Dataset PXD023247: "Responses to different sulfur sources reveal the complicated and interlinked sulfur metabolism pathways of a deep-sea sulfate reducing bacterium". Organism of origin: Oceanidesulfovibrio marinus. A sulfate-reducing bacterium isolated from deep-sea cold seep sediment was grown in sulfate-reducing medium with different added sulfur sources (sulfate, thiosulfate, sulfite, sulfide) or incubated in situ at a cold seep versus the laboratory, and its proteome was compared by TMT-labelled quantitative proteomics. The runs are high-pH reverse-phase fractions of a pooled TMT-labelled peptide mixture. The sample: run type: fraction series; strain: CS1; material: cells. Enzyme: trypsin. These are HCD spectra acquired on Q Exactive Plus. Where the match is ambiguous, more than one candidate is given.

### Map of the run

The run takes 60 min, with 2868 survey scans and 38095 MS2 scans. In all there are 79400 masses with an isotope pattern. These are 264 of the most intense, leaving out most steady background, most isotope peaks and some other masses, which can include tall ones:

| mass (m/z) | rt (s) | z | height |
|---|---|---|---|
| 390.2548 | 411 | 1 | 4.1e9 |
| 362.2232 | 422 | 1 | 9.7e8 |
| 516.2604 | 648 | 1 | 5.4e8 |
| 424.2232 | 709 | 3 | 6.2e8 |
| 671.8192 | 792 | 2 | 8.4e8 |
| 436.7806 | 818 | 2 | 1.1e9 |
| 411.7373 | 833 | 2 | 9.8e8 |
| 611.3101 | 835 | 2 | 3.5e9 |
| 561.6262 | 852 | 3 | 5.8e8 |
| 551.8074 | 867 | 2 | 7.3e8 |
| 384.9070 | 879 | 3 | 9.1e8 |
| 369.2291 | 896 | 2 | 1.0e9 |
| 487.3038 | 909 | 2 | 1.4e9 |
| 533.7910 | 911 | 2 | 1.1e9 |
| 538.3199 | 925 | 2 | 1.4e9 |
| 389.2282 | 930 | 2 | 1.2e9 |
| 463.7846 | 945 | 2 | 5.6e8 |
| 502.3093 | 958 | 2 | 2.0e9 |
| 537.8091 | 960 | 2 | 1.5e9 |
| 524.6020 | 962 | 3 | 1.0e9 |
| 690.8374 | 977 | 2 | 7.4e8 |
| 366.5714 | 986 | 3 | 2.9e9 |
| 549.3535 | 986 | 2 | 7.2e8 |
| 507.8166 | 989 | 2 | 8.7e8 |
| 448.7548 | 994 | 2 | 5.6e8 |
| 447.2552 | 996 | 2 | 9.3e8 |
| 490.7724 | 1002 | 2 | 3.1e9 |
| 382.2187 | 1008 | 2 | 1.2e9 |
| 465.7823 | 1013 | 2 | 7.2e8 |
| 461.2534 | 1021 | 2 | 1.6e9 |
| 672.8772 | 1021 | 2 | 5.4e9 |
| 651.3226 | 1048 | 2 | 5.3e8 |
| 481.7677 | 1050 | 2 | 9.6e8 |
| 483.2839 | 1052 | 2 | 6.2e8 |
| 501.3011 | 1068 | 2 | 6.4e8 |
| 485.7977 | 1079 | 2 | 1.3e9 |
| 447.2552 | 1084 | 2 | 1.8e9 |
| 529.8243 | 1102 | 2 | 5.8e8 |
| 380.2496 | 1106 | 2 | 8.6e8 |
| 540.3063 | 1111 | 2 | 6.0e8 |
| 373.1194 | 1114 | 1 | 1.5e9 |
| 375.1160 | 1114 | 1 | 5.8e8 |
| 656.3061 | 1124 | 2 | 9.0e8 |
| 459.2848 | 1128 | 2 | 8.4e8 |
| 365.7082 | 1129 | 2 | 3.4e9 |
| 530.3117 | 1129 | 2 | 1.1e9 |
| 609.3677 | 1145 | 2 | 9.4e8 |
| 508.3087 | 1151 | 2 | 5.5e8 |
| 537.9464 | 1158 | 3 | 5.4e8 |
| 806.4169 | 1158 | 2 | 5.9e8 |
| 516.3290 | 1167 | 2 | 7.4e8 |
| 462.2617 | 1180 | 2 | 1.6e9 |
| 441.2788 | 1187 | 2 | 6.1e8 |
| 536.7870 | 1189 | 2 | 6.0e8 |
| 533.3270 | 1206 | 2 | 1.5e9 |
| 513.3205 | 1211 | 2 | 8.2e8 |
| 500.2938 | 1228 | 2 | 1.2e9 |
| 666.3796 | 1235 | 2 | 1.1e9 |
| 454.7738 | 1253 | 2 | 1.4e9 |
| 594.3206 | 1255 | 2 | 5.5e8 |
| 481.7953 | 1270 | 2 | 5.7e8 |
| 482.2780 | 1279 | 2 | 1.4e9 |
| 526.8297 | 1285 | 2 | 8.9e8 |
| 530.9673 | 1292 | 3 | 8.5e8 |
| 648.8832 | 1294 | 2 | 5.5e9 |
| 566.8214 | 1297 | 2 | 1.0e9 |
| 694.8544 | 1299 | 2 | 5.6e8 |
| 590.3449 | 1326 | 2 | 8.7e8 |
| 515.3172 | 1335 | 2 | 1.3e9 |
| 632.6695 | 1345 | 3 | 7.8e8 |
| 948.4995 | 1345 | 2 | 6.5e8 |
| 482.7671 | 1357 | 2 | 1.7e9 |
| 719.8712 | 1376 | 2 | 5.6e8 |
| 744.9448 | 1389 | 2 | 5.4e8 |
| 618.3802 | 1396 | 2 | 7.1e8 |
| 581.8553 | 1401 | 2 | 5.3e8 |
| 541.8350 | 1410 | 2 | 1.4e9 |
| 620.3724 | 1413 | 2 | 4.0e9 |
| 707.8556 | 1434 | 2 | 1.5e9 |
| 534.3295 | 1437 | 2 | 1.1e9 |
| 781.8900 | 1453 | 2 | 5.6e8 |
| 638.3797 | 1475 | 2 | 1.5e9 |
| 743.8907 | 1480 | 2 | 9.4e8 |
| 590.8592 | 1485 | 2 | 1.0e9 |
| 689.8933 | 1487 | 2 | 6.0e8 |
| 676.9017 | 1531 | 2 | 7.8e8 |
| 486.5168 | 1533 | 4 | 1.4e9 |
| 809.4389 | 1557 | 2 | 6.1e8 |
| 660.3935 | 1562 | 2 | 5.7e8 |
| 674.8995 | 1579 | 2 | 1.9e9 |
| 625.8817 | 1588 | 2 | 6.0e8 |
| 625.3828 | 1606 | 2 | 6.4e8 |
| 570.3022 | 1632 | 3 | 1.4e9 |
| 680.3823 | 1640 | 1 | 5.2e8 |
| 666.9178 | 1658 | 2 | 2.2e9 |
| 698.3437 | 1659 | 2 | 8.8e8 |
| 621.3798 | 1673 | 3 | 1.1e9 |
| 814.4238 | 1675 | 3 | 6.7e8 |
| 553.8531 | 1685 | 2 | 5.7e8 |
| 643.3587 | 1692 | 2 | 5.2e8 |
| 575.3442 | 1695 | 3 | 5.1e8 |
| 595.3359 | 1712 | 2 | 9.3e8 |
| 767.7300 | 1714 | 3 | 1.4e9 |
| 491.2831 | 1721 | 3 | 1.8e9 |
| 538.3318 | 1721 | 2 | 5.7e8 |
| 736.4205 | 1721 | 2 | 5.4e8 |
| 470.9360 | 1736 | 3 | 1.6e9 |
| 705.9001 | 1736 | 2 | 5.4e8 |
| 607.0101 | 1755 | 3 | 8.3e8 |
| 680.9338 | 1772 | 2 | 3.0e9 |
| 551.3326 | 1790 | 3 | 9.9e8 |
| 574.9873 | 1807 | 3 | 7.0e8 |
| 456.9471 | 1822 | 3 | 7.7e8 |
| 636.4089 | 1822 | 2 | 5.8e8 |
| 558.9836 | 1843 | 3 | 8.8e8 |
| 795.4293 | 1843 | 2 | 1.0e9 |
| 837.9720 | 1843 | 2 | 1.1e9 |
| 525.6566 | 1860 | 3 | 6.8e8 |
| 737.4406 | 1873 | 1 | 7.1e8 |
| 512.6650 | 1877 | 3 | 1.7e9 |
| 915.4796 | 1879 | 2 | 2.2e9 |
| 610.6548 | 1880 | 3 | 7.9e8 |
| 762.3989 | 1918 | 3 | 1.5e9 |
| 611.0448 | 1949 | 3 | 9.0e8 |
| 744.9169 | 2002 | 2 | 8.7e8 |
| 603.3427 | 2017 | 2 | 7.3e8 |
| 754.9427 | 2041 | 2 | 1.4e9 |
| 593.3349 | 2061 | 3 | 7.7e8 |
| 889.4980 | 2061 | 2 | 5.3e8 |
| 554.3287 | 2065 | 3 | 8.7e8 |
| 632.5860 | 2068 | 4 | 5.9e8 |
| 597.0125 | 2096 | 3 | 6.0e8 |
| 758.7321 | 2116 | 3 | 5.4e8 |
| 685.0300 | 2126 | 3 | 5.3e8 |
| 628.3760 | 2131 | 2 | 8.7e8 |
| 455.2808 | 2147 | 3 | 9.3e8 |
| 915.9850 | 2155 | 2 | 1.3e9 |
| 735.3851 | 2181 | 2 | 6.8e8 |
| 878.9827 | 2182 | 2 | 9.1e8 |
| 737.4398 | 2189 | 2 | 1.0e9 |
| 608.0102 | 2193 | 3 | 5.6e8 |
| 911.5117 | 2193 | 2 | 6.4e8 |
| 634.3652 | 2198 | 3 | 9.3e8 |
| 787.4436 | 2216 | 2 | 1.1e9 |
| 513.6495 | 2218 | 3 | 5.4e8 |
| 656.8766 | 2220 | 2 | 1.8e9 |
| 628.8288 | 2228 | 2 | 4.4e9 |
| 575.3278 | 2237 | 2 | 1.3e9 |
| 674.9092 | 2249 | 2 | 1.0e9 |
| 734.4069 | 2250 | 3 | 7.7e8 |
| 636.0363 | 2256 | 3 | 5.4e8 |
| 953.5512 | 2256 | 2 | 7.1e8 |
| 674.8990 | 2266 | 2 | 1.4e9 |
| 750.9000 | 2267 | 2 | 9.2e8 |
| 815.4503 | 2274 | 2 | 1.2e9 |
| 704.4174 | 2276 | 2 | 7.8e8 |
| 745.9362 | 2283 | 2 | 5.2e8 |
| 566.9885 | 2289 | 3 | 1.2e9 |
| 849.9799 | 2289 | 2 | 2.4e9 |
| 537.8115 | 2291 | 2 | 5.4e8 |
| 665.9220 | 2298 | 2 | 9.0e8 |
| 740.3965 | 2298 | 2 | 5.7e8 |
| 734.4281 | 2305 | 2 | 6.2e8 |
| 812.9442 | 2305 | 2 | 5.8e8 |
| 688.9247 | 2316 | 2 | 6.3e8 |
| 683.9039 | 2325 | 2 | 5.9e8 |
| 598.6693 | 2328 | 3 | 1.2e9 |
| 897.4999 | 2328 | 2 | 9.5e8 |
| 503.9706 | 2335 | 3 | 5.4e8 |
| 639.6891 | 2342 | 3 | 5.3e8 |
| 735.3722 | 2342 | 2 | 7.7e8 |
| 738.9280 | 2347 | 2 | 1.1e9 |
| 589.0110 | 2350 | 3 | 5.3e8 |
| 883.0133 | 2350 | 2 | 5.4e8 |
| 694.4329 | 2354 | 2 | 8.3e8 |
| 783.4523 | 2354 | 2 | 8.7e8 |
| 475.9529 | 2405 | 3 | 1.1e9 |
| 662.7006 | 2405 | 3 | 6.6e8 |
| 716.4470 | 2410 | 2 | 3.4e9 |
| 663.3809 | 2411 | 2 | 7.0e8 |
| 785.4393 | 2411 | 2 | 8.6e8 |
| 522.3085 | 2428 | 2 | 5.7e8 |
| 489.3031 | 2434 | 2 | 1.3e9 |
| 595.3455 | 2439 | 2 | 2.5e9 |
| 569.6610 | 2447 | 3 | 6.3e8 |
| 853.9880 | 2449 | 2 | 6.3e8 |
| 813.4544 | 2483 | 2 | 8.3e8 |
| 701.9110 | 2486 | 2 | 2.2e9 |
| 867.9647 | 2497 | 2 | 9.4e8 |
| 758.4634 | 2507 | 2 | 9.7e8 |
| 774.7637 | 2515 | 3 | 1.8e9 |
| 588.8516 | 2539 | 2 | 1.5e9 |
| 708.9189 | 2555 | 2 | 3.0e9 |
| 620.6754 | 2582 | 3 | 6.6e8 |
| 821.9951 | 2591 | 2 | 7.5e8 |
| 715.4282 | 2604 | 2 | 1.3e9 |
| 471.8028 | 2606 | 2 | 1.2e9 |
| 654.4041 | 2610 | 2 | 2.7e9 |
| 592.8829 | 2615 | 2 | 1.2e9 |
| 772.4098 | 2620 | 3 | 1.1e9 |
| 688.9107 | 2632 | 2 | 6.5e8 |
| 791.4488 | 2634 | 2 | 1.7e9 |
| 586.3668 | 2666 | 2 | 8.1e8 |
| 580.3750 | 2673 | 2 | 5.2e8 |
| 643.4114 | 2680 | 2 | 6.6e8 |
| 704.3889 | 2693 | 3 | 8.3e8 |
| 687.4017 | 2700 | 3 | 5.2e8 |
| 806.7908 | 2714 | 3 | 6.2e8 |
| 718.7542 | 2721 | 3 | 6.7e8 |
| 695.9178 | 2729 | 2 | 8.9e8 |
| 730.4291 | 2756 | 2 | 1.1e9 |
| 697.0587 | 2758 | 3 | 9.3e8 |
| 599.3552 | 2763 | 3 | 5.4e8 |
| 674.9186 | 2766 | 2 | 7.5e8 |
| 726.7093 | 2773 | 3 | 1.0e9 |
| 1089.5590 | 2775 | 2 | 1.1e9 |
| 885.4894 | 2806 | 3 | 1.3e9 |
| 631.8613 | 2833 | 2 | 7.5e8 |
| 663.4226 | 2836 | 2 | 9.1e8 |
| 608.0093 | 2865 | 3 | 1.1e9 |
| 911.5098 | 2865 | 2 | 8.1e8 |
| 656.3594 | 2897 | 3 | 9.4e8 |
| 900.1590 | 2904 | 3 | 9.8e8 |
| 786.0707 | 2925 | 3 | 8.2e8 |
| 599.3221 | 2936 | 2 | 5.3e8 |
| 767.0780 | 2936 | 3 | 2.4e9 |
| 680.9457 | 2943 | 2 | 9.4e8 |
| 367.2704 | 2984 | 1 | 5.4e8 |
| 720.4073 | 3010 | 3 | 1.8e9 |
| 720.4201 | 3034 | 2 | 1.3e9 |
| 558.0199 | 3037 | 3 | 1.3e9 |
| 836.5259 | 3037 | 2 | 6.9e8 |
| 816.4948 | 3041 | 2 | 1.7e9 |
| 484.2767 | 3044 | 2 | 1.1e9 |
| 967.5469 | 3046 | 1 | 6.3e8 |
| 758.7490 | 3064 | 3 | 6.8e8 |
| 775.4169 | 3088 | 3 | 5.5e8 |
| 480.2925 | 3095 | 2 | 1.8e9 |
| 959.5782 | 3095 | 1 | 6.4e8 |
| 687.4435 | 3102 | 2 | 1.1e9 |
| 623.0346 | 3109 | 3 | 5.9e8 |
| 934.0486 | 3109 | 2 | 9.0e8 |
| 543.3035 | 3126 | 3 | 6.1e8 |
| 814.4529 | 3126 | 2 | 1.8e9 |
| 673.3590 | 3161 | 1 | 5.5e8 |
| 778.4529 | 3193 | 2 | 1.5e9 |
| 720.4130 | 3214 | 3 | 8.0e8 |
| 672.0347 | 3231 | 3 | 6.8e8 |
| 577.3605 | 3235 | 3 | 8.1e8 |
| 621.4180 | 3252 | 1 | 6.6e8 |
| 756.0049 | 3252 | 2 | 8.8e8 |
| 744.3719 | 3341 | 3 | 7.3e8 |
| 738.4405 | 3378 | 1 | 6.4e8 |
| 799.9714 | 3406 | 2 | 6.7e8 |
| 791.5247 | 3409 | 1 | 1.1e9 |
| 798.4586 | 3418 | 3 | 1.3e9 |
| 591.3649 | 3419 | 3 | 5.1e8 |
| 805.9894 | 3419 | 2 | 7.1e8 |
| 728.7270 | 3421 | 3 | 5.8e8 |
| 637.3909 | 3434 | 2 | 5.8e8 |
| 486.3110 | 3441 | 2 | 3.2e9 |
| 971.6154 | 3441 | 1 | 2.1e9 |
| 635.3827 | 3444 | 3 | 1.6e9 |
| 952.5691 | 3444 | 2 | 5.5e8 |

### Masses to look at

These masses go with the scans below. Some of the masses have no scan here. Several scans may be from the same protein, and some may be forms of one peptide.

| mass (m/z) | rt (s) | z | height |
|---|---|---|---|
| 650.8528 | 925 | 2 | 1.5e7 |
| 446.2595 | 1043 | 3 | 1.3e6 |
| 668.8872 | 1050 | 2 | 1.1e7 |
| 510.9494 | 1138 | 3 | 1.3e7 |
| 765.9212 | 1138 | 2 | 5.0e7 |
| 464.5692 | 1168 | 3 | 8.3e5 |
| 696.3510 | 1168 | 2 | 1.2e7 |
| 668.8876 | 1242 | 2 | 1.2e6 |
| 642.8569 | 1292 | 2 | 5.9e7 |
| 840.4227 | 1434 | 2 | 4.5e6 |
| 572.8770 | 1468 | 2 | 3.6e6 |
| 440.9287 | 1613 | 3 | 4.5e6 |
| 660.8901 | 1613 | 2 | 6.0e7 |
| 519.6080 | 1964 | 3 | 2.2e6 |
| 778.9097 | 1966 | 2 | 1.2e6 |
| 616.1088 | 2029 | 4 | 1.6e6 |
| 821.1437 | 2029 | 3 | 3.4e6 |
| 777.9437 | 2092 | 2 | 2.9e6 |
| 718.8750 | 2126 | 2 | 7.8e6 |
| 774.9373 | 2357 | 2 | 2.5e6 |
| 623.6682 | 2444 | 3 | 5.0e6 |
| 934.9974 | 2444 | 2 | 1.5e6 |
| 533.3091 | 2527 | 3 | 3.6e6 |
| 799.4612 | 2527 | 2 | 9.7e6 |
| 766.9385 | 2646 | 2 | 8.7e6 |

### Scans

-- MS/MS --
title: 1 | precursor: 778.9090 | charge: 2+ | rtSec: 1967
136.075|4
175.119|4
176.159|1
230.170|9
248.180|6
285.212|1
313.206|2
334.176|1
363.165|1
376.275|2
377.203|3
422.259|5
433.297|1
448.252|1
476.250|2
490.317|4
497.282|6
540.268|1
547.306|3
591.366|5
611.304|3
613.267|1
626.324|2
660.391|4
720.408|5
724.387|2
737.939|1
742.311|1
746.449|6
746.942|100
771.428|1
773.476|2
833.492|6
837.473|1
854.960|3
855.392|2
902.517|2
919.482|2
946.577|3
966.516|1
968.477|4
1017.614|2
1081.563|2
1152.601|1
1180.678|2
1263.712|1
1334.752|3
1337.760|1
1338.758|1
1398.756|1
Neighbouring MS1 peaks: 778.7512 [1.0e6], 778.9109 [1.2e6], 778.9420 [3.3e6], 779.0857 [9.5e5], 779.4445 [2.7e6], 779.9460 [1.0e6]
What each peak is: 968.477 is y8, 175.119 is y1, 136.075 is imm Y, 855.392 is y7, 476.250 is b5, 1081.563 is y9, 1152.601 is y10, 613.267 is y5, 448.252 is a5, 334.176 is b3, 742.311 is y6
Putative peptide: LGYAAIIIEGEHDR
Confidence: highly likely, 90%
Runners-up: none
Protein: Aldehyde ferredoxin oxidoreductase (DQK91_14670, A0A6P1ZDK1)

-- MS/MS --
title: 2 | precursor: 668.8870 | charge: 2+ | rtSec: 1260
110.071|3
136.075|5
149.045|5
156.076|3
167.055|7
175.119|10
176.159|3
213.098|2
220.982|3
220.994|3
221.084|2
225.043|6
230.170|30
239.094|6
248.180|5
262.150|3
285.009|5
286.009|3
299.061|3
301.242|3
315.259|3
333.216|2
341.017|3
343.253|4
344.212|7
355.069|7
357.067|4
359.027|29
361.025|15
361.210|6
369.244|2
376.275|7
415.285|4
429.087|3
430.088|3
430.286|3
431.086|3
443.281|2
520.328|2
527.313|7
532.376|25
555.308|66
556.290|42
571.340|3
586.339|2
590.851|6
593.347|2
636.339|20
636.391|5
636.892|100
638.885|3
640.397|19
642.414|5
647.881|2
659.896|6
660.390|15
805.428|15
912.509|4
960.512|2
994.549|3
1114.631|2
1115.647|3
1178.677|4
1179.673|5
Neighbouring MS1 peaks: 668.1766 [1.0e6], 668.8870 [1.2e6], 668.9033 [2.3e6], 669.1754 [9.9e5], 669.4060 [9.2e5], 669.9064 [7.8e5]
What each peak is: 230.170 is tag ion, 344.212 is b2, 376.275 is y1, 415.285 is a3, 571.340 is b5, 520.328 is y3, 443.281 is b3
Putative peptide: [TMT6plex]-GGVGAVM[Oxidation]GSK[TMT6plex]
Confidence: highly likely, 90%
Runners-up: none
Protein: Aldehyde ferredoxin oxidoreductase (DQK91_14670, A0A6P1ZDK1)

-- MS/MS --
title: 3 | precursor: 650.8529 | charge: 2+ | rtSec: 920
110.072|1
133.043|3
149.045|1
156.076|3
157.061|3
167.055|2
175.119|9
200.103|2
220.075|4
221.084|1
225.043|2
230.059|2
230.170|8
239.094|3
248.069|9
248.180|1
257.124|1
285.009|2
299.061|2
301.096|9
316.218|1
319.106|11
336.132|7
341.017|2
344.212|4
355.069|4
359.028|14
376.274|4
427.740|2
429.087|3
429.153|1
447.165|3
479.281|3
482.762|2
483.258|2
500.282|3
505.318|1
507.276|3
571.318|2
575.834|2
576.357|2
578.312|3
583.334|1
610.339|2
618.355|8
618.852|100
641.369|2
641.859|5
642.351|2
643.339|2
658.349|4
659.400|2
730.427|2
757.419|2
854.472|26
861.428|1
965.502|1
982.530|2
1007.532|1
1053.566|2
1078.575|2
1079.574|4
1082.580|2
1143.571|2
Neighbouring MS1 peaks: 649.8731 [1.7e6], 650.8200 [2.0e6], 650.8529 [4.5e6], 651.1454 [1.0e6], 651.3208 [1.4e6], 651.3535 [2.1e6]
What each peak is: 618.852 is precursor-64^2+, 230.170 is tag ion, 376.274 is y1, 344.212 is b1, 578.312 is b3, 479.281 is a2, 507.276 is b2, 730.427 is y5-64, 576.357 is y3, 316.218 is a1, 505.318 is y2, 861.428 is b6-64
Putative peptide: [TMT6plex]-NYAM[Oxidation]AEK[TMT6plex]
Confidence: highly likely, 90%
Runners-up: none
Protein: Aldehyde ferredoxin oxidoreductase (DQK91_14670, A0A6P1ZDK1)

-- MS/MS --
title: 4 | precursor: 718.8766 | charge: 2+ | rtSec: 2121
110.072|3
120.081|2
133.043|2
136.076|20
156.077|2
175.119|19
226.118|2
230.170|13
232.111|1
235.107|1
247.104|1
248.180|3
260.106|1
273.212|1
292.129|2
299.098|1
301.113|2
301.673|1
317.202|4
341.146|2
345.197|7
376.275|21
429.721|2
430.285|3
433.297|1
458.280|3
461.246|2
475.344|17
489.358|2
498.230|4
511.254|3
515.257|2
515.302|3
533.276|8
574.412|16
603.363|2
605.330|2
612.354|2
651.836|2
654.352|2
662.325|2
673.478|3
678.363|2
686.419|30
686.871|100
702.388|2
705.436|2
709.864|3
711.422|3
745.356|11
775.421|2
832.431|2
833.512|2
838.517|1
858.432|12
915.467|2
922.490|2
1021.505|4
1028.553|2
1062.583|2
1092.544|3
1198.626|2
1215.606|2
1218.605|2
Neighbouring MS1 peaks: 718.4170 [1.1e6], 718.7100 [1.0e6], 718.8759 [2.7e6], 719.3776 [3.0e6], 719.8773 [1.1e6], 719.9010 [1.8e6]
What each peak is: 686.871 is precursor-64^2+, 175.119 is y1, 230.170 is tag ion, 345.197 is b1, 498.230 is y4-17, 317.202 is a1, 711.422 is b5-64, 1092.544 is y9, 709.864 is precursor-18^2+, 458.280 is b2, 430.285 is a2, 922.490 is b6, 120.081 is imm F, 1028.553 is y9-64, 775.421 is b5, 612.354 is b4-64, 515.257 is y4, 662.325 is y5, 915.467 is y8-64, 832.431 is y7, 1198.626 is b9-64
Putative peptide: [TMT6plex]-DLM[Oxidation]AVFPQDR
Confidence: almost certain, 99%
Runners-up: none
Protein: Endonuclease III (nth, A0A6P1ZGH1)
Probable co-eluting peptide: [TMT6plex]-TSDPDIYAGGDC[Carbamidomethyl]VVVK[TMT6plex] (3+), giving 376.275 is y1, 475.344 is y2, 533.276 is b3, 574.412 is y3, 673.478 is y4, 745.356 is b5, 833.512 is y5, 1021.505 is b7, 1062.583 is y8

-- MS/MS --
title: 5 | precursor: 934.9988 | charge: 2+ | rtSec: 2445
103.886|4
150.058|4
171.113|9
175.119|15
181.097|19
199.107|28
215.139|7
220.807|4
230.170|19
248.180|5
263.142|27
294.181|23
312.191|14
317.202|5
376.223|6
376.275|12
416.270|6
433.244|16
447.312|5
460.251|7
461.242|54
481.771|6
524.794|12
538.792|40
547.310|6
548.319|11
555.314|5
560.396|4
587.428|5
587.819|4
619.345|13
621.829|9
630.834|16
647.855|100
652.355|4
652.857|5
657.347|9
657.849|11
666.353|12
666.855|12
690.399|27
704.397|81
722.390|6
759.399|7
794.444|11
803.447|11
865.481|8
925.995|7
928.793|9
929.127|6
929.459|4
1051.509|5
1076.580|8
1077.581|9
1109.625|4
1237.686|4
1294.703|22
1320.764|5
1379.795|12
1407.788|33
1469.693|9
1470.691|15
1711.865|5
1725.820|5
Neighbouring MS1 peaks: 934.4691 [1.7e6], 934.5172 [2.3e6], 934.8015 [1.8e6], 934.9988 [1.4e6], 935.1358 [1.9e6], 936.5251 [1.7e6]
What each peak is: 230.170 is tag ion, 376.275 is y1, 1077.581 is y8, 925.995 is precursor-18^2+, 416.270 is b2, 547.310 is b3, 317.202 is b1, 447.312 is y2, 1051.509 is b9, 560.396 is y3
Putative peptide: [TMT6plex]-SVMSASGAMEELAK[TMT6plex]
Confidence: highly likely, 90%
Runners-up: none
Protein: Copper-translocating P-type ATPase (DQK91_18385, A0A6M4XHI9)

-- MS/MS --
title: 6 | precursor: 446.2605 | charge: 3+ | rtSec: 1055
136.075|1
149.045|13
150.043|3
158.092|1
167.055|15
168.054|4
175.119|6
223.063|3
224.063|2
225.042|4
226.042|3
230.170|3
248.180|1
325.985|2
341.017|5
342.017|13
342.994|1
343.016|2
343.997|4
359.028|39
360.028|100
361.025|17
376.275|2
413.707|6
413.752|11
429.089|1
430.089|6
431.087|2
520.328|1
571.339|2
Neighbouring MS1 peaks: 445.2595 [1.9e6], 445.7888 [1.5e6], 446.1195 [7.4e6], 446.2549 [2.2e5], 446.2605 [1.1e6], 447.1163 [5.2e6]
The same neutral mass as scan 2, at another charge, but 3 min earlier. The peaks in common include that scan's b5, y1 and y3.
What each peak is: 230.170 is tag ion, 376.275 is y1, 571.339 is b5, 520.328 is y3
Putative peptide: [TMT6plex]-GGVGAVM[Oxidation]GSK[TMT6plex]
Confidence: highly likely, 90%
Runners-up: none
Protein: Aldehyde ferredoxin oxidoreductase (DQK91_14670, A0A6P1ZDK1)

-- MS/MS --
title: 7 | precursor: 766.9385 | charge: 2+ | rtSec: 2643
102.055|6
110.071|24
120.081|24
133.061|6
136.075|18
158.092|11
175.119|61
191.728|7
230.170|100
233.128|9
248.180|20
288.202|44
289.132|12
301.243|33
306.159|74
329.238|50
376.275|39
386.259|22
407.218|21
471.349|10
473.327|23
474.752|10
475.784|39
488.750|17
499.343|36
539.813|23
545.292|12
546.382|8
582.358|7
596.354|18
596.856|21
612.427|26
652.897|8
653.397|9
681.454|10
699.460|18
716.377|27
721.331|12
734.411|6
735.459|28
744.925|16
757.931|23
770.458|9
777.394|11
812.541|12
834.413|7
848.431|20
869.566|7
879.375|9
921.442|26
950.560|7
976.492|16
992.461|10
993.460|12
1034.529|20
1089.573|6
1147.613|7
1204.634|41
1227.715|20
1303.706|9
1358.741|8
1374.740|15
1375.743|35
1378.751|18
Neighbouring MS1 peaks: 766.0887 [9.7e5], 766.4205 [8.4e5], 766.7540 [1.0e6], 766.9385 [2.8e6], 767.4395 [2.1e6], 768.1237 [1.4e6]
What each peak is: 230.170 is tag ion, 306.159 is y2, 175.119 is y1, 329.238 is b1, 1204.634 is y12, 499.343 is b3, 301.243 is a1, 921.442 is y9, 612.427 is b4, 757.931 is precursor-18^2+, 386.259 is b2, 1034.529 is y10, 1227.715 is b11, 699.460 is b5, 721.331 is y7, 289.132 is y2-17, 812.541 is b6, 158.092 is y1-17, 471.349 is a3, 681.454 is b5-18, 1358.741 is b12, 1147.613 is y11, 834.413 is y8, 869.566 is b7, 102.055 is imm E
Putative peptide: [TMT6plex]-VGLISIGTAGEMR
Confidence: almost certain, 99%
Runners-up: none
Protein: Aldehyde ferredoxin oxidoreductase (DQK91_14670, A0A6P1ZDK1)

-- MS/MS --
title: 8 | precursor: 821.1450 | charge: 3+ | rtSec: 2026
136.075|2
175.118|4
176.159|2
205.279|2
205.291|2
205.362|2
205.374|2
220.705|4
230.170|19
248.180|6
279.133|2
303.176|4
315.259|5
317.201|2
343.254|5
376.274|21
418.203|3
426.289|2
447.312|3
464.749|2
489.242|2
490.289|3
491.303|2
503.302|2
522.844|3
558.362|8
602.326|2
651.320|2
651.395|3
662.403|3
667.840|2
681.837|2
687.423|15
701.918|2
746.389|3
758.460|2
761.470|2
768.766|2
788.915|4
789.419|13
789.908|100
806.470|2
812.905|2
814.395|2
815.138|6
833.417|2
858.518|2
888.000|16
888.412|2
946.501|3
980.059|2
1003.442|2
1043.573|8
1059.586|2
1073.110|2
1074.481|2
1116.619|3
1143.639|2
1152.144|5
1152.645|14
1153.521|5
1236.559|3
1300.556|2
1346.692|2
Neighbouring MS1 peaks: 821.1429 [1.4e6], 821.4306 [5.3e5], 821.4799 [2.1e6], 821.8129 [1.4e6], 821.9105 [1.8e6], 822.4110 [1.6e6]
What each peak is: 376.274 is y1, 230.170 is tag ion, 888.000 is b13^2+, 687.423 is y4, 558.362 is y6^2+, 1043.573 is b16^2+, 815.138 is precursor-18^3+, 651.395 is y8^2+, 522.844 is y5^2+, 946.501 is b7, 746.389 is b5, 317.201 is b1, 758.460 is y10^2+, 858.518 is y12^2+, 701.918 is y9^2+, 503.302 is b3, 1346.692 is b11, 833.417 is b6, 980.059 is y14^2+, 491.303 is y2, 1073.110 is y16^2+, 1059.586 is b8
Putative peptide: [TMT6plex]-SSVNESLLTGEAK[TMT6plex]PVDK[TMT6plex]
Confidence: almost certain, 99%
Runners-up: none
Protein: Copper-translocating P-type ATPase (DQK91_18385, A0A6M4XHI9)

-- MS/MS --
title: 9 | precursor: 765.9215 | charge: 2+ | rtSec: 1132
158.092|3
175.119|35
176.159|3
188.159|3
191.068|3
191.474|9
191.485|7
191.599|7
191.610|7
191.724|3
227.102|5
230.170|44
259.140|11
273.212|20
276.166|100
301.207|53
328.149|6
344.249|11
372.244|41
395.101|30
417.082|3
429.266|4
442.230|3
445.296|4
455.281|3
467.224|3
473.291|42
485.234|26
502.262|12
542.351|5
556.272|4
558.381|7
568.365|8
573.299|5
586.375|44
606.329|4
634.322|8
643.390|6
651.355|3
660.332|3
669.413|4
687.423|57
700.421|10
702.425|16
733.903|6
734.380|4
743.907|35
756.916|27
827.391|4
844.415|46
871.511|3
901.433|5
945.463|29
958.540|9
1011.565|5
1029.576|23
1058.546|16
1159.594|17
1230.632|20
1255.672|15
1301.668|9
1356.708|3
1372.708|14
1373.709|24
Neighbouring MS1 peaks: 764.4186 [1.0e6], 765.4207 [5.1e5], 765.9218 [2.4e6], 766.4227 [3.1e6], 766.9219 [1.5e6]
What each peak is: 276.166 is y2, 687.423 is b5, 301.207 is b1, 844.415 is y8, 586.375 is b4, 230.170 is tag ion, 473.291 is b3, 372.244 is b2, 175.119 is y1, 945.463 is y9, 756.916 is precursor-18^2+, 485.234 is y4-17, 1029.576 is b9, 1230.632 is y12, 273.212 is a1, 1159.594 is y11, 1058.546 is y10, 1255.672 is b11, 502.262 is y4, 344.249 is a2, 259.140 is y2-17, 958.540 is b8, 568.365 is b4-18, 558.381 is a4, 328.149 is int(PET), 1011.565 is b9-18, 573.299 is y5, 227.102 is int(PE), 445.296 is a3, 827.391 is y8-17, 669.413 is b5-18, 556.272 is y5-17, 1356.708 is b12, 871.511 is b7, 158.092 is y1-17, 455.281 is b3-18, 660.332 is y6
Putative peptide: [TMT6plex]-AATITPSSAPETR
Confidence: almost certain, 99%
Runners-up: none
Protein: Endonuclease III (nth, A0A6P1ZGH1)

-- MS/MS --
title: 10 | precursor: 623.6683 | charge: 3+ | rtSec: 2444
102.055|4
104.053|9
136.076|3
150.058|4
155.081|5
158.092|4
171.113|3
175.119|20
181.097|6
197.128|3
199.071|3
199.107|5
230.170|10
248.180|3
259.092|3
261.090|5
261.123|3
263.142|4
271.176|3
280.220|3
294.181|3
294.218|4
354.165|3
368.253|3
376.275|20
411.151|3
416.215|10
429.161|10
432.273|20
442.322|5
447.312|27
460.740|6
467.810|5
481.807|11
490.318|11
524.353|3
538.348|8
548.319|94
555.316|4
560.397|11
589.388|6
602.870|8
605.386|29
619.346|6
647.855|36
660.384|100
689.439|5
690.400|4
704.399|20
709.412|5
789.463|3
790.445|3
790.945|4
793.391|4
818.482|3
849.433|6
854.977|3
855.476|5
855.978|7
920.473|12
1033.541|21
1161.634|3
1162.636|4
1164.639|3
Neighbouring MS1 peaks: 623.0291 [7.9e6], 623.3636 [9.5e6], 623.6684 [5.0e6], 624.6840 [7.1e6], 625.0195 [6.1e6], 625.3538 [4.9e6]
Same neutral mass as scan 5, in a different charge state and at about the same time. The peaks in common include that scan's y1, y2 and y3.
What each peak is: 447.312 is y2, 376.275 is y1, 920.473 is b8, 560.397 is y3, 230.170 is tag ion, 104.053 is imm M, 849.433 is b7, 689.439 is y4, 102.055 is imm E, 818.482 is y5
Putative peptide: [TMT6plex]-SVMSASGAMEELAK[TMT6plex]
Confidence: highly likely, 90%
Runners-up: none
Protein: Copper-translocating P-type ATPase (DQK91_18385, A0A6M4XHI9)

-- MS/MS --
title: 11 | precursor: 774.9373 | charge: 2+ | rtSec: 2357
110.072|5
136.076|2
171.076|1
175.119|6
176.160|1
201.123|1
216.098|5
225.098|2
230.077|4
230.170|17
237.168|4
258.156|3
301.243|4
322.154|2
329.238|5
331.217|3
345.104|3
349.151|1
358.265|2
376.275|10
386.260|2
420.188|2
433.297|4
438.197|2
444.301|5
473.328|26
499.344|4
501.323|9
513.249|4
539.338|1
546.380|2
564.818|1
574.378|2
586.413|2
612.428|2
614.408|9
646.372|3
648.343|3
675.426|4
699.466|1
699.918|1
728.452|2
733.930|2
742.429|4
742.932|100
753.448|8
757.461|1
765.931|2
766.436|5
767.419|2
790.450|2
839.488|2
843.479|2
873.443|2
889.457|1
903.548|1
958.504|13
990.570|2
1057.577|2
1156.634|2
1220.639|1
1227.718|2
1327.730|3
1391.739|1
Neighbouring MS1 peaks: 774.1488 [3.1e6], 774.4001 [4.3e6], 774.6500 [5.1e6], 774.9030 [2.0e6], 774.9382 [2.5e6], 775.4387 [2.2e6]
Compared with scan 7, the neutral mass is about 16.00 Da heavier. The peaks in common include that scan's b1, b2, b3, b4, b5, b11 and y1. Shifted by that mass: scan 7's y2 to 322.154, y12 to 1220.639.
What each peak is: 742.932 is precursor-64^2+, 230.170 is tag ion, 175.119 is y1, 329.238 is b1, 499.344 is b3, 301.243 is a1, 258.156 is y2-64, 1156.634 is y12-64, 322.154 is y2, 358.265 is a2, 386.260 is b2, 612.428 is b4, 1227.718 is b11, 765.931 is precursor-18^2+, 873.443 is y9-64, 699.466 is b5, 1220.639 is y12
Putative peptide: [TMT6plex]-VGLISIGTAGEM[Oxidation]R
Confidence: highly likely, 90%
Runners-up: none
Protein: Aldehyde ferredoxin oxidoreductase (DQK91_14670, A0A6P1ZDK1)

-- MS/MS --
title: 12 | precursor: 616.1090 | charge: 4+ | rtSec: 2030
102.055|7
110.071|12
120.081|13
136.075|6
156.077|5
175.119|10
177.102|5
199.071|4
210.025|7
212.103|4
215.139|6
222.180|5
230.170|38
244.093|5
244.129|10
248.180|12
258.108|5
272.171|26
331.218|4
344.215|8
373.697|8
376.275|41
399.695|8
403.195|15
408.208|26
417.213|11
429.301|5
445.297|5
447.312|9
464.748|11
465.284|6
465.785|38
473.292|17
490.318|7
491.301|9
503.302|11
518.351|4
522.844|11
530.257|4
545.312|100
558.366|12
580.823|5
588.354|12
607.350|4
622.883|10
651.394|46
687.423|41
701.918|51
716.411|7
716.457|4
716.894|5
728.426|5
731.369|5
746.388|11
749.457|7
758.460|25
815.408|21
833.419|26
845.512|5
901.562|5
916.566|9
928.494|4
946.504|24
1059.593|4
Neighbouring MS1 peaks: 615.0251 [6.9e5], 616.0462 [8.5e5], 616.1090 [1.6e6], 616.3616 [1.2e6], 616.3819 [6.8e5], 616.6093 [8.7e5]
The same neutral mass as scan 8, in a different charge state and at about the same time. Recurring here: scan 8's y1, y2, y4, y5^2+, y6^2+, y8^2+, y9^2+ and y10^2+.
What each peak is: 701.918 is y9^2+, 651.394 is y8^2+, 376.275 is y1, 687.423 is y4, 230.170 is tag ion, 833.419 is b6, 758.460 is y10^2+, 946.504 is b7, 815.408 is b6-18, 473.292 is y2-18, 558.366 is y6^2+, 746.388 is b5, 522.844 is y5^2+, 503.302 is b3, 622.883 is y7^2+, 491.301 is y2, 344.215 is y4^2+, 749.457 is y10-18^2+, 102.055 is imm E, 215.139 is int(LT), 258.108 is int(GEA), 429.301 is int(AK[TMT6plex]), 244.093 is int(NE), 1059.593 is b8, 928.494 is b7-18
Putative peptide: [TMT6plex]-SSVNESLLTGEAK[TMT6plex]PVDK[TMT6plex]
Confidence: almost certain, 99%
Runners-up: none
Protein: Copper-translocating P-type ATPase (DQK91_18385, A0A6M4XHI9)

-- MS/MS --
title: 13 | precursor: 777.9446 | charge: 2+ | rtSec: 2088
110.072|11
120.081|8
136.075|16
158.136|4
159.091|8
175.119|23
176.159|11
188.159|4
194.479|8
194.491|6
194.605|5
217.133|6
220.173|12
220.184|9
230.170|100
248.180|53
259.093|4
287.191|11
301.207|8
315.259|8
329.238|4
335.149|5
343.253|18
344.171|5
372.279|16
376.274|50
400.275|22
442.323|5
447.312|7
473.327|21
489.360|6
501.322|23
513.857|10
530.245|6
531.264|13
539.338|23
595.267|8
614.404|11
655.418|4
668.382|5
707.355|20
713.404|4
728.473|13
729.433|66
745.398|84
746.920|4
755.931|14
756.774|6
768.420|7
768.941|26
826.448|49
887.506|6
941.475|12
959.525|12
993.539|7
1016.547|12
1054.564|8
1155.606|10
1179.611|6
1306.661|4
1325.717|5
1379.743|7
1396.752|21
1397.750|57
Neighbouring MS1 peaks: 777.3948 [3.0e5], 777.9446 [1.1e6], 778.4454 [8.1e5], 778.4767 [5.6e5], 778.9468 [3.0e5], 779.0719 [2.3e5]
What each peak is: 230.170 is tag ion, 729.433 is b5, 376.274 is y1, 826.448 is y5, 768.941 is precursor-18^2+, 501.322 is b3, 539.338 is y2, 400.275 is b2, 473.327 is a3, 372.279 is a2, 136.075 is imm Y, 1016.547 is b8, 941.475 is y6, 287.191 is b1, 614.404 is b4, 1155.606 is y8, 1054.564 is y7, 1179.611 is b9, 887.506 is b7, 668.382 is y3
Putative peptide: [TMT6plex]-GLTLDGTEYK[TMT6plex]
Confidence: almost certain, 99%
Runners-up: none
Protein: Arylsulfatase (E8L03_07195, A0ABX6NDT6)

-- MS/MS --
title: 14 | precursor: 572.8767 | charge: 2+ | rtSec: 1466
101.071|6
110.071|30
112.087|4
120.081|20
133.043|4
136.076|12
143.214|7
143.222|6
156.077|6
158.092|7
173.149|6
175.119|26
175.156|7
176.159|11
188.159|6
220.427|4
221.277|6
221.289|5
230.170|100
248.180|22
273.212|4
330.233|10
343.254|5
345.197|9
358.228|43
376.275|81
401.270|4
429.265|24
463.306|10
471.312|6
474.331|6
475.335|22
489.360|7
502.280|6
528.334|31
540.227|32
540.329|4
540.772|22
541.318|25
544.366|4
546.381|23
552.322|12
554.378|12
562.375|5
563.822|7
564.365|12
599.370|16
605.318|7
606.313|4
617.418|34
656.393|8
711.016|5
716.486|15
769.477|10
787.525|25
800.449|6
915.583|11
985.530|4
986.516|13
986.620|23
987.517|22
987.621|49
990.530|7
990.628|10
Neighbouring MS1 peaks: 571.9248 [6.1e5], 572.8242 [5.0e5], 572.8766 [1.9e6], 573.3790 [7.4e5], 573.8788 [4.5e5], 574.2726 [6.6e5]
What each peak is: 230.170 is tag ion, 376.275 is y1, 358.228 is b1, 617.418 is y4, 528.334 is b3, 787.525 is y6, 429.265 is b2, 546.381 is y3, 599.370 is b4, 716.486 is y5, 564.365 is precursor-17^2+, 769.477 is b6, 330.233 is a1, 656.393 is b5, 489.360 is y2, 101.071 is imm Q, 401.270 is a2
Putative peptide: [TMT6plex]-QAVAGLK[TMT6plex]
Confidence: almost certain, 99%
Runners-up: none
Protein: Copper-translocating P-type ATPase (DQK91_18385, A0A6M4XHI9)

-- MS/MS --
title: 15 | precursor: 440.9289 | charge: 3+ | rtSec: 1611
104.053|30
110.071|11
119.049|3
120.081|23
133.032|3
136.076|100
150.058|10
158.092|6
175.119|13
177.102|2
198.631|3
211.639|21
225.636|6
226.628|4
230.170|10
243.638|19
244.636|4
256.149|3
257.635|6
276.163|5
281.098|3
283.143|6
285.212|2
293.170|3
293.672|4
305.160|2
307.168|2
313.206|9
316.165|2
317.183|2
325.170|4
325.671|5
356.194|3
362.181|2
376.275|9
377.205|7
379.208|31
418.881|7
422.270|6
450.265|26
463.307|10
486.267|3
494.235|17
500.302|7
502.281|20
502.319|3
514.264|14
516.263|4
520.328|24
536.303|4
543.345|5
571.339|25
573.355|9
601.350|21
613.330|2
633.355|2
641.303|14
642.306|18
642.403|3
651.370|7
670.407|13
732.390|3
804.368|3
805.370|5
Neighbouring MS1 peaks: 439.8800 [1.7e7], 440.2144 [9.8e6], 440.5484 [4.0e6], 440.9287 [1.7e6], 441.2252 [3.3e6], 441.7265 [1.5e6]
Against scan 2, this peptide measures about 15.99 Da lighter. Recurring here: scan 2's b5, y1 and y3.
What each peak is: 104.053 is imm M, 571.339 is b5, 520.328 is y3, 670.407 is b6, 230.170 is tag ion, 463.307 is y2, 376.275 is y1, 651.370 is y4, 500.302 is b4, 543.345 is a5, 502.319 is y3-18, 633.355 is y4-18, 317.183 is y4-18^2+
Putative peptide: [TMT6plex]-GGVGAVMGSK[TMT6plex]
Confidence: almost certain, 99%
Runners-up: none
Protein: Aldehyde ferredoxin oxidoreductase (DQK91_14670, A0A6P1ZDK1)

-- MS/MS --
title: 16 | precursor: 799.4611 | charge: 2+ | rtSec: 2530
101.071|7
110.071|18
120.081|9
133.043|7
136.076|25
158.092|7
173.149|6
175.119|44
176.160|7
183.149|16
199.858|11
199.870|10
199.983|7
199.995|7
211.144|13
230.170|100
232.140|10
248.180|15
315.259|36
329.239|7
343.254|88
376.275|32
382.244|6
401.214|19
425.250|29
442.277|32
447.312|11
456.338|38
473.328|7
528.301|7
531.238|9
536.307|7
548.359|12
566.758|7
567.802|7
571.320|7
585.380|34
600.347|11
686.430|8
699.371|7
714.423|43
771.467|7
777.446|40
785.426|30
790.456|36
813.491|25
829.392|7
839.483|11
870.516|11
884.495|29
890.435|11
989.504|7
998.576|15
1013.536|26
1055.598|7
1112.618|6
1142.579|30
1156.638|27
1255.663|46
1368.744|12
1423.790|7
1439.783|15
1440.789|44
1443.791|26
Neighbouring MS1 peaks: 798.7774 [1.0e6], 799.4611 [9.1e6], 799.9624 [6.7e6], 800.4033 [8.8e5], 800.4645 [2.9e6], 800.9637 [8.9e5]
What each peak is: 230.170 is tag ion, 343.254 is b1, 1255.663 is y12, 175.119 is y1, 714.423 is b4, 456.338 is b2, 790.456 is precursor-18^2+, 315.259 is a1, 585.380 is b3, 442.277 is y4, 785.426 is y8, 1142.579 is y11, 884.495 is y9, 425.250 is y4-17, 1156.638 is b9, 1013.536 is y10, 813.491 is b5, 183.149 is int(PL-28), 998.576 is b7, 211.144 is int(PL), 600.347 is y6, 870.516 is b6, 232.140 is y2, 686.430 is a4, 101.071 is imm Q, 1055.598 is b8, 158.092 is y1-17, 1423.790 is b12
Putative peptide: [TMT6plex]-LLEEVGQGTPLGR
Confidence: almost certain, 99%
Runners-up: none
Protein: Aldehyde ferredoxin oxidoreductase (DQK91_14670, A0A6P1ZDK1)

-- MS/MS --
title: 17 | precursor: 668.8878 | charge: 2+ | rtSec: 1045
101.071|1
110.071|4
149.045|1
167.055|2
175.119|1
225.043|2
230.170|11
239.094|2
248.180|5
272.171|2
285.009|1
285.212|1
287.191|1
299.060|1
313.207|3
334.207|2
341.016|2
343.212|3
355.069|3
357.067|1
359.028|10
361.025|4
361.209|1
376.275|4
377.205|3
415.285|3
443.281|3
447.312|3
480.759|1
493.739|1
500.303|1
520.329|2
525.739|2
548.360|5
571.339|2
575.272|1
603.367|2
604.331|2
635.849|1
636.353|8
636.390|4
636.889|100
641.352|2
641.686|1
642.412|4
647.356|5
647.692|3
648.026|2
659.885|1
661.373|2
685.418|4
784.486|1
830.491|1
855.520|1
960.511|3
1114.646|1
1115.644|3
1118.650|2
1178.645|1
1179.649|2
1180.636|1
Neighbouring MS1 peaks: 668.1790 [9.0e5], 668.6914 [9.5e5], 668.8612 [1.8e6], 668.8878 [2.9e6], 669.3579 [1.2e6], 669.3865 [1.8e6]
Same neutral mass as scan 6, in a different charge state and at about the same time. The peaks in common include that scan's b5, y1 and y3.
What each peak is: 636.889 is precursor-64^2+, 230.170 is tag ion, 376.275 is y1, 443.281 is b3, 415.285 is a3, 571.339 is b5, 603.367 is y4-64, 520.329 is y3, 830.491 is y7-64, 500.303 is b4, 659.885 is precursor-18^2+, 287.191 is b1
Putative peptide: [TMT6plex]-GGVGAVM[Oxidation]GSK[TMT6plex]
Confidence: highly likely, 90%
Runners-up: none
Protein: Aldehyde ferredoxin oxidoreductase (DQK91_14670, A0A6P1ZDK1)
Probable co-eluting peptide: [TMT6plex]-DGSM[Oxidation]TGQQVAVHTAK[TMT6plex] (3+), giving 447.312 is y2, 548.360 is y3, 685.418 is y4, 784.486 is y5, 855.520 is y6

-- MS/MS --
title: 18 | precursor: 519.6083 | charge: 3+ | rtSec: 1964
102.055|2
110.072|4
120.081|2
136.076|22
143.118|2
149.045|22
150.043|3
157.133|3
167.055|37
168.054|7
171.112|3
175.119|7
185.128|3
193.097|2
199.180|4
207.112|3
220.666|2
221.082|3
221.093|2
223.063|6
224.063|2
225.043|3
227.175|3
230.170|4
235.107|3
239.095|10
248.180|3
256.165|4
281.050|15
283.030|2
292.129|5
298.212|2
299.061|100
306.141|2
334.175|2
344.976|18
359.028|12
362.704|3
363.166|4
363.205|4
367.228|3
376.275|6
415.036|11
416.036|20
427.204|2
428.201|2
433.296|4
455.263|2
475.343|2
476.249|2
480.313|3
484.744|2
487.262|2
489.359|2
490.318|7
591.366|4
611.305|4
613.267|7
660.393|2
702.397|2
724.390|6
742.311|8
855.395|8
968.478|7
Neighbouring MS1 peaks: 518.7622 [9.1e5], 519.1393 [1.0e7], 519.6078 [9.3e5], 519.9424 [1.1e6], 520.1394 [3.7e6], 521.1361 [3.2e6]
Same neutral mass as scan 1, at another charge and at about the same time. Recurring here: that scan's b3, b5, y1, y5, y6, y7 and y8.
What each peak is: 136.076 is imm Y, 855.395 is y7, 742.311 is y6, 175.119 is y1, 613.267 is y5, 968.478 is y8, 110.072 is imm H, 171.112 is b2, 102.055 is imm E, 476.249 is b5, 427.204 is y3, 428.201 is y7^2+, 334.175 is b3, 143.118 is a2, 484.744 is y8^2+
Putative peptide: LGYAAIIIEGEHDR
Confidence: almost certain, 98%
Runners-up: none
Protein: Aldehyde ferredoxin oxidoreductase (DQK91_14670, A0A6P1ZDK1)

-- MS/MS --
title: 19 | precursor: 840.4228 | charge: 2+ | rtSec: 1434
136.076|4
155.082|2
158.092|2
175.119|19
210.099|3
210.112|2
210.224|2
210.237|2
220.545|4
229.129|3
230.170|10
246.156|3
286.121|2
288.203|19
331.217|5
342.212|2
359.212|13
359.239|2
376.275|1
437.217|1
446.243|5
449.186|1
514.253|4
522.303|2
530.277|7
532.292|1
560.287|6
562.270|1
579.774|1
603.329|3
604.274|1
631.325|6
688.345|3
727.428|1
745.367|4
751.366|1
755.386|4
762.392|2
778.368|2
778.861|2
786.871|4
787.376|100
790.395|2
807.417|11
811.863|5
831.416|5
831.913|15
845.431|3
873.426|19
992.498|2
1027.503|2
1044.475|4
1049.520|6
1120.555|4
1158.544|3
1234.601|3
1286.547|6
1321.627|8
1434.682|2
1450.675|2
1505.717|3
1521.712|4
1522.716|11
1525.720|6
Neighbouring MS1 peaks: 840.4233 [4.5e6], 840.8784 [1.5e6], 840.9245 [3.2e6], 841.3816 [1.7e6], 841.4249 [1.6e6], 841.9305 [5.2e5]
What each peak is: 873.426 is b7, 175.119 is y1, 831.913 is precursor-17^2+, 359.212 is b1, 807.417 is y7, 230.170 is tag ion, 1049.520 is y10, 560.287 is b3, 631.325 is b4, 831.416 is precursor-18^2+, 446.243 is b2, 331.217 is a1, 1120.555 is y11, 745.367 is b6, 136.076 is imm Y, 845.431 is a7, 246.156 is y2, 1158.544 is b10, 229.129 is y2-17, 1505.717 is b13, 603.329 is a4, 1234.601 is y12, 688.345 is b5, 522.303 is y4, 790.395 is y7-17, 286.121 is int(PGM), 359.239 is y3, 158.092 is y1-17, 1434.682 is b12, 992.498 is y9, 342.212 is y3-17, 1027.503 is b9, 155.082 is int(PG), 562.270 is int(PGMYL), 449.186 is int(PGMY), 532.292 is a3
Putative peptide: [TMT6plex]-ESNAGGQPGMYLAR
Confidence: almost certain, 99%
Runners-up: none
Protein: Aldehyde ferredoxin oxidoreductase (DQK91_14670, A0A6P1ZDK1)

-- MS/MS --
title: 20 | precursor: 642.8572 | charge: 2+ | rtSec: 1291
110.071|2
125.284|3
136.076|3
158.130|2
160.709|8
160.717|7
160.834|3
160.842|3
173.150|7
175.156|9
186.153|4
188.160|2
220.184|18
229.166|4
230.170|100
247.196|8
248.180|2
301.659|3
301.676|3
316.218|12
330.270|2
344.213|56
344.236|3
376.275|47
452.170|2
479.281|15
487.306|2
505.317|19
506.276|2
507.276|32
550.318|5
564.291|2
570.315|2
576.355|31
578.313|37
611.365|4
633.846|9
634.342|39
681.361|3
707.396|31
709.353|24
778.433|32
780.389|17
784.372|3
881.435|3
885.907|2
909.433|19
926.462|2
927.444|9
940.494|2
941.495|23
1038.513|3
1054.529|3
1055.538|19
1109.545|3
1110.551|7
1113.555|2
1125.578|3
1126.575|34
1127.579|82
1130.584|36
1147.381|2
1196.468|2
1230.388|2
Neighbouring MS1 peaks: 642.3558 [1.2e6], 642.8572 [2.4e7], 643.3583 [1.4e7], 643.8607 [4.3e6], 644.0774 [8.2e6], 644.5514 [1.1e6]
Relative to scan 3, this peptide measures about 15.99 Da lighter. The peaks in common include that scan's b1, b2, b3, y1, y2 and y3.
What each peak is: 230.170 is tag ion, 344.213 is b1, 376.275 is y1, 634.342 is precursor-17^2+, 578.313 is b3, 778.433 is y5, 507.276 is b2, 576.355 is y3, 707.396 is y4, 709.353 is b4, 941.495 is y6, 505.317 is y2, 909.433 is b6, 780.389 is b5, 479.281 is a2, 316.218 is a1, 633.846 is precursor-18^2+, 550.318 is a3, 881.435 is a6, 681.361 is a4, 136.076 is imm Y, 487.306 is y2-18
Putative peptide: [TMT6plex]-NYAMAEK[TMT6plex]
Confidence: almost certain, 99%
Runners-up: none
Protein: Aldehyde ferredoxin oxidoreductase (DQK91_14670, A0A6P1ZDK1)

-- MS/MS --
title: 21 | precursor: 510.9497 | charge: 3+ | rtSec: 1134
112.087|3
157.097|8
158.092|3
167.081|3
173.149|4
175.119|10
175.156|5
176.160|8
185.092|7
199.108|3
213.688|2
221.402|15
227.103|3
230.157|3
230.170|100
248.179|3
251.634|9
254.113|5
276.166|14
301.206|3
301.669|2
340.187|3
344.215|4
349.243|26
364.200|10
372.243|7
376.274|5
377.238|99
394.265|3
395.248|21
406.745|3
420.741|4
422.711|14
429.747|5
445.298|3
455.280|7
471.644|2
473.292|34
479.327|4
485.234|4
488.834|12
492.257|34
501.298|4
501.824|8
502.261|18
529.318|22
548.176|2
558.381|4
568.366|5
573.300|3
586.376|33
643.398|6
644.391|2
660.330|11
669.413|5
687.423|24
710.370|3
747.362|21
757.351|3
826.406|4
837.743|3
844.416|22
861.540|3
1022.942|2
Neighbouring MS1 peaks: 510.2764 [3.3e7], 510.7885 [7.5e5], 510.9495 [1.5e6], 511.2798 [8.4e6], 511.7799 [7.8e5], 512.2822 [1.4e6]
Same neutral mass as scan 9, at another charge and at about the same time. Shared peaks include that scan's b4, b5, y1, y2, y4, y5, y6 and y8.
What each peak is: 230.170 is tag ion, 473.292 is b3, 586.376 is b4, 687.423 is b5, 844.416 is y8, 747.362 is y7, 502.261 is y4, 276.166 is y2, 422.711 is y8^2+, 660.330 is y6, 175.119 is y1, 251.634 is y4^2+, 455.280 is b3-18, 372.243 is b2, 568.366 is b4-18, 669.413 is b5-18, 826.406 is y8-18, 558.381 is a4, 485.234 is y4-17, 573.300 is y5, 301.206 is b1, 158.092 is y1-17, 445.298 is a3, 112.087 is imm R-17
Putative peptide: [TMT6plex]-AATITPSSAPETR
Confidence: almost certain, 99%
Runners-up: none
Protein: Endonuclease III (nth, A0A6P1ZGH1)

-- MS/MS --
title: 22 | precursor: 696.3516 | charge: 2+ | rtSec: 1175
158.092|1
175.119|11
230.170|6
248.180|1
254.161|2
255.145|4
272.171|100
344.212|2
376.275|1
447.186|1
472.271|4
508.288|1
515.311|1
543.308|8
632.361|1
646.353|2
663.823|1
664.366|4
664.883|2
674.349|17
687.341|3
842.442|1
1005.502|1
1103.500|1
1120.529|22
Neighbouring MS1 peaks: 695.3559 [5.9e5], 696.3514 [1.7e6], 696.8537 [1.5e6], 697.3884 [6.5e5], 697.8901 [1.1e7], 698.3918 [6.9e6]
What each peak is: 272.171 is y2, 1120.529 is b8, 674.349 is b4, 175.119 is y1, 543.308 is b3, 230.170 is tag ion, 255.145 is y2-17, 472.271 is b2, 687.341 is precursor-18^2+, 254.161 is y2-18, 344.212 is b1, 646.353 is a4, 1103.500 is b8-17, 515.311 is a3, 447.186 is int(PAYD), 842.442 is b6, 1005.502 is b7, 158.092 is y1-17
Putative peptide: [TMT6plex]-NQAMPAYDPR
Confidence: almost certain, 99%
Runners-up: none
Protein: Aldehyde ferredoxin oxidoreductase (DQK91_14670, A0A6P1ZDK1)

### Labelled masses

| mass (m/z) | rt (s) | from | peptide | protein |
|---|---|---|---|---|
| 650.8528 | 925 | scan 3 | [TMT6plex]-NYAM[Oxidation]AEK[TMT6plex] | Aldehyde ferredoxin oxidoreductase (A0A6P1ZDK1) |
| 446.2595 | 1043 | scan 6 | [TMT6plex]-GGVGAVM[Oxidation]GSK[TMT6plex] | Aldehyde ferredoxin oxidoreductase (A0A6P1ZDK1) |
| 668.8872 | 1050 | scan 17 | [TMT6plex]-GGVGAVM[Oxidation]GSK[TMT6plex] | Aldehyde ferredoxin oxidoreductase (A0A6P1ZDK1) |
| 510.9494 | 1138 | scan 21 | [TMT6plex]-AATITPSSAPETR | nth |
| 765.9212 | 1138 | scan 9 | [TMT6plex]-AATITPSSAPETR | nth |
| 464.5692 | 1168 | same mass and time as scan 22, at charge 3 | [TMT6plex]-NQAMPAYDPR | Aldehyde ferredoxin oxidoreductase (A0A6P1ZDK1) |
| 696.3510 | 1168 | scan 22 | [TMT6plex]-NQAMPAYDPR | Aldehyde ferredoxin oxidoreductase (A0A6P1ZDK1) |
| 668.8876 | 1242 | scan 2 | [TMT6plex]-GGVGAVM[Oxidation]GSK[TMT6plex] | Aldehyde ferredoxin oxidoreductase (A0A6P1ZDK1) |
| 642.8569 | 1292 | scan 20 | [TMT6plex]-NYAMAEK[TMT6plex] | Aldehyde ferredoxin oxidoreductase (A0A6P1ZDK1) |
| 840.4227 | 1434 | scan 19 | [TMT6plex]-ESNAGGQPGMYLAR | Aldehyde ferredoxin oxidoreductase (A0A6P1ZDK1) |
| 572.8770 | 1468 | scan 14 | [TMT6plex]-QAVAGLK[TMT6plex] | Copper-translocating P-type ATPase (A0A6M4XHI9) |
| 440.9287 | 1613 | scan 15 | [TMT6plex]-GGVGAVMGSK[TMT6plex] | Aldehyde ferredoxin oxidoreductase (A0A6P1ZDK1) |
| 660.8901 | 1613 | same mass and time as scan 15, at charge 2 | [TMT6plex]-GGVGAVMGSK[TMT6plex] | Aldehyde ferredoxin oxidoreductase (A0A6P1ZDK1) |
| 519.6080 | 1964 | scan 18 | LGYAAIIIEGEHDR | Aldehyde ferredoxin oxidoreductase (A0A6P1ZDK1) |
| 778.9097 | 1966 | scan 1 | LGYAAIIIEGEHDR | Aldehyde ferredoxin oxidoreductase (A0A6P1ZDK1) |
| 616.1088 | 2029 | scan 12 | [TMT6plex]-SSVNESLLTGEAK[TMT6plex]PVDK[TMT6plex] | Copper-translocating P-type ATPase (A0A6M4XHI9) |
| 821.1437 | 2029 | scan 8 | [TMT6plex]-SSVNESLLTGEAK[TMT6plex]PVDK[TMT6plex] | Copper-translocating P-type ATPase (A0A6M4XHI9) |
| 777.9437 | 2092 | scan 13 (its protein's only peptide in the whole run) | [TMT6plex]-GLTLDGTEYK[TMT6plex] | Arylsulfatase (A0ABX6NDT6) (rests on one peptide) |
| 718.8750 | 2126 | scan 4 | [TMT6plex]-DLM[Oxidation]AVFPQDR | nth |
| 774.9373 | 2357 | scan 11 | [TMT6plex]-VGLISIGTAGEM[Oxidation]R | Aldehyde ferredoxin oxidoreductase (A0A6P1ZDK1) |
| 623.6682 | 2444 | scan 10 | [TMT6plex]-SVMSASGAMEELAK[TMT6plex] | Copper-translocating P-type ATPase (A0A6M4XHI9) |
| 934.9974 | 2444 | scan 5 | [TMT6plex]-SVMSASGAMEELAK[TMT6plex] | Copper-translocating P-type ATPase (A0A6M4XHI9) |
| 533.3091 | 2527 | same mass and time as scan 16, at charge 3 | [TMT6plex]-LLEEVGQGTPLGR | Aldehyde ferredoxin oxidoreductase (A0A6P1ZDK1) |
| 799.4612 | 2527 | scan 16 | [TMT6plex]-LLEEVGQGTPLGR | Aldehyde ferredoxin oxidoreductase (A0A6P1ZDK1) |
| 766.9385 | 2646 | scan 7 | [TMT6plex]-VGLISIGTAGEMR | Aldehyde ferredoxin oxidoreductase (A0A6P1ZDK1) |

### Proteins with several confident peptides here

- Scans 1, 2, 3, 6, 7, 11, 15, 16, 17, 18, 19, 20 and 22: 7 peptides of Aldehyde ferredoxin oxidoreductase (DQK91_14670, A0A6P1ZDK1). These scans cover residues 87-114, 141-147, 156-168, 190-199, 382-394 and 417-426 of its 579 residues.
- Scans 4, 9 and 21: 2 peptides of Endonuclease III (nth, A0A6P1ZGH1). These scans cover residues 2-14 and 172-181 of its 218 residues.
- Scans 5, 8, 10, 12 and 14: 3 peptides of Copper-translocating P-type ATPase (DQK91_18385, A0A6M4XHI9). These scans cover residues 123-136, 184-200 and 474-480 of its 649 residues.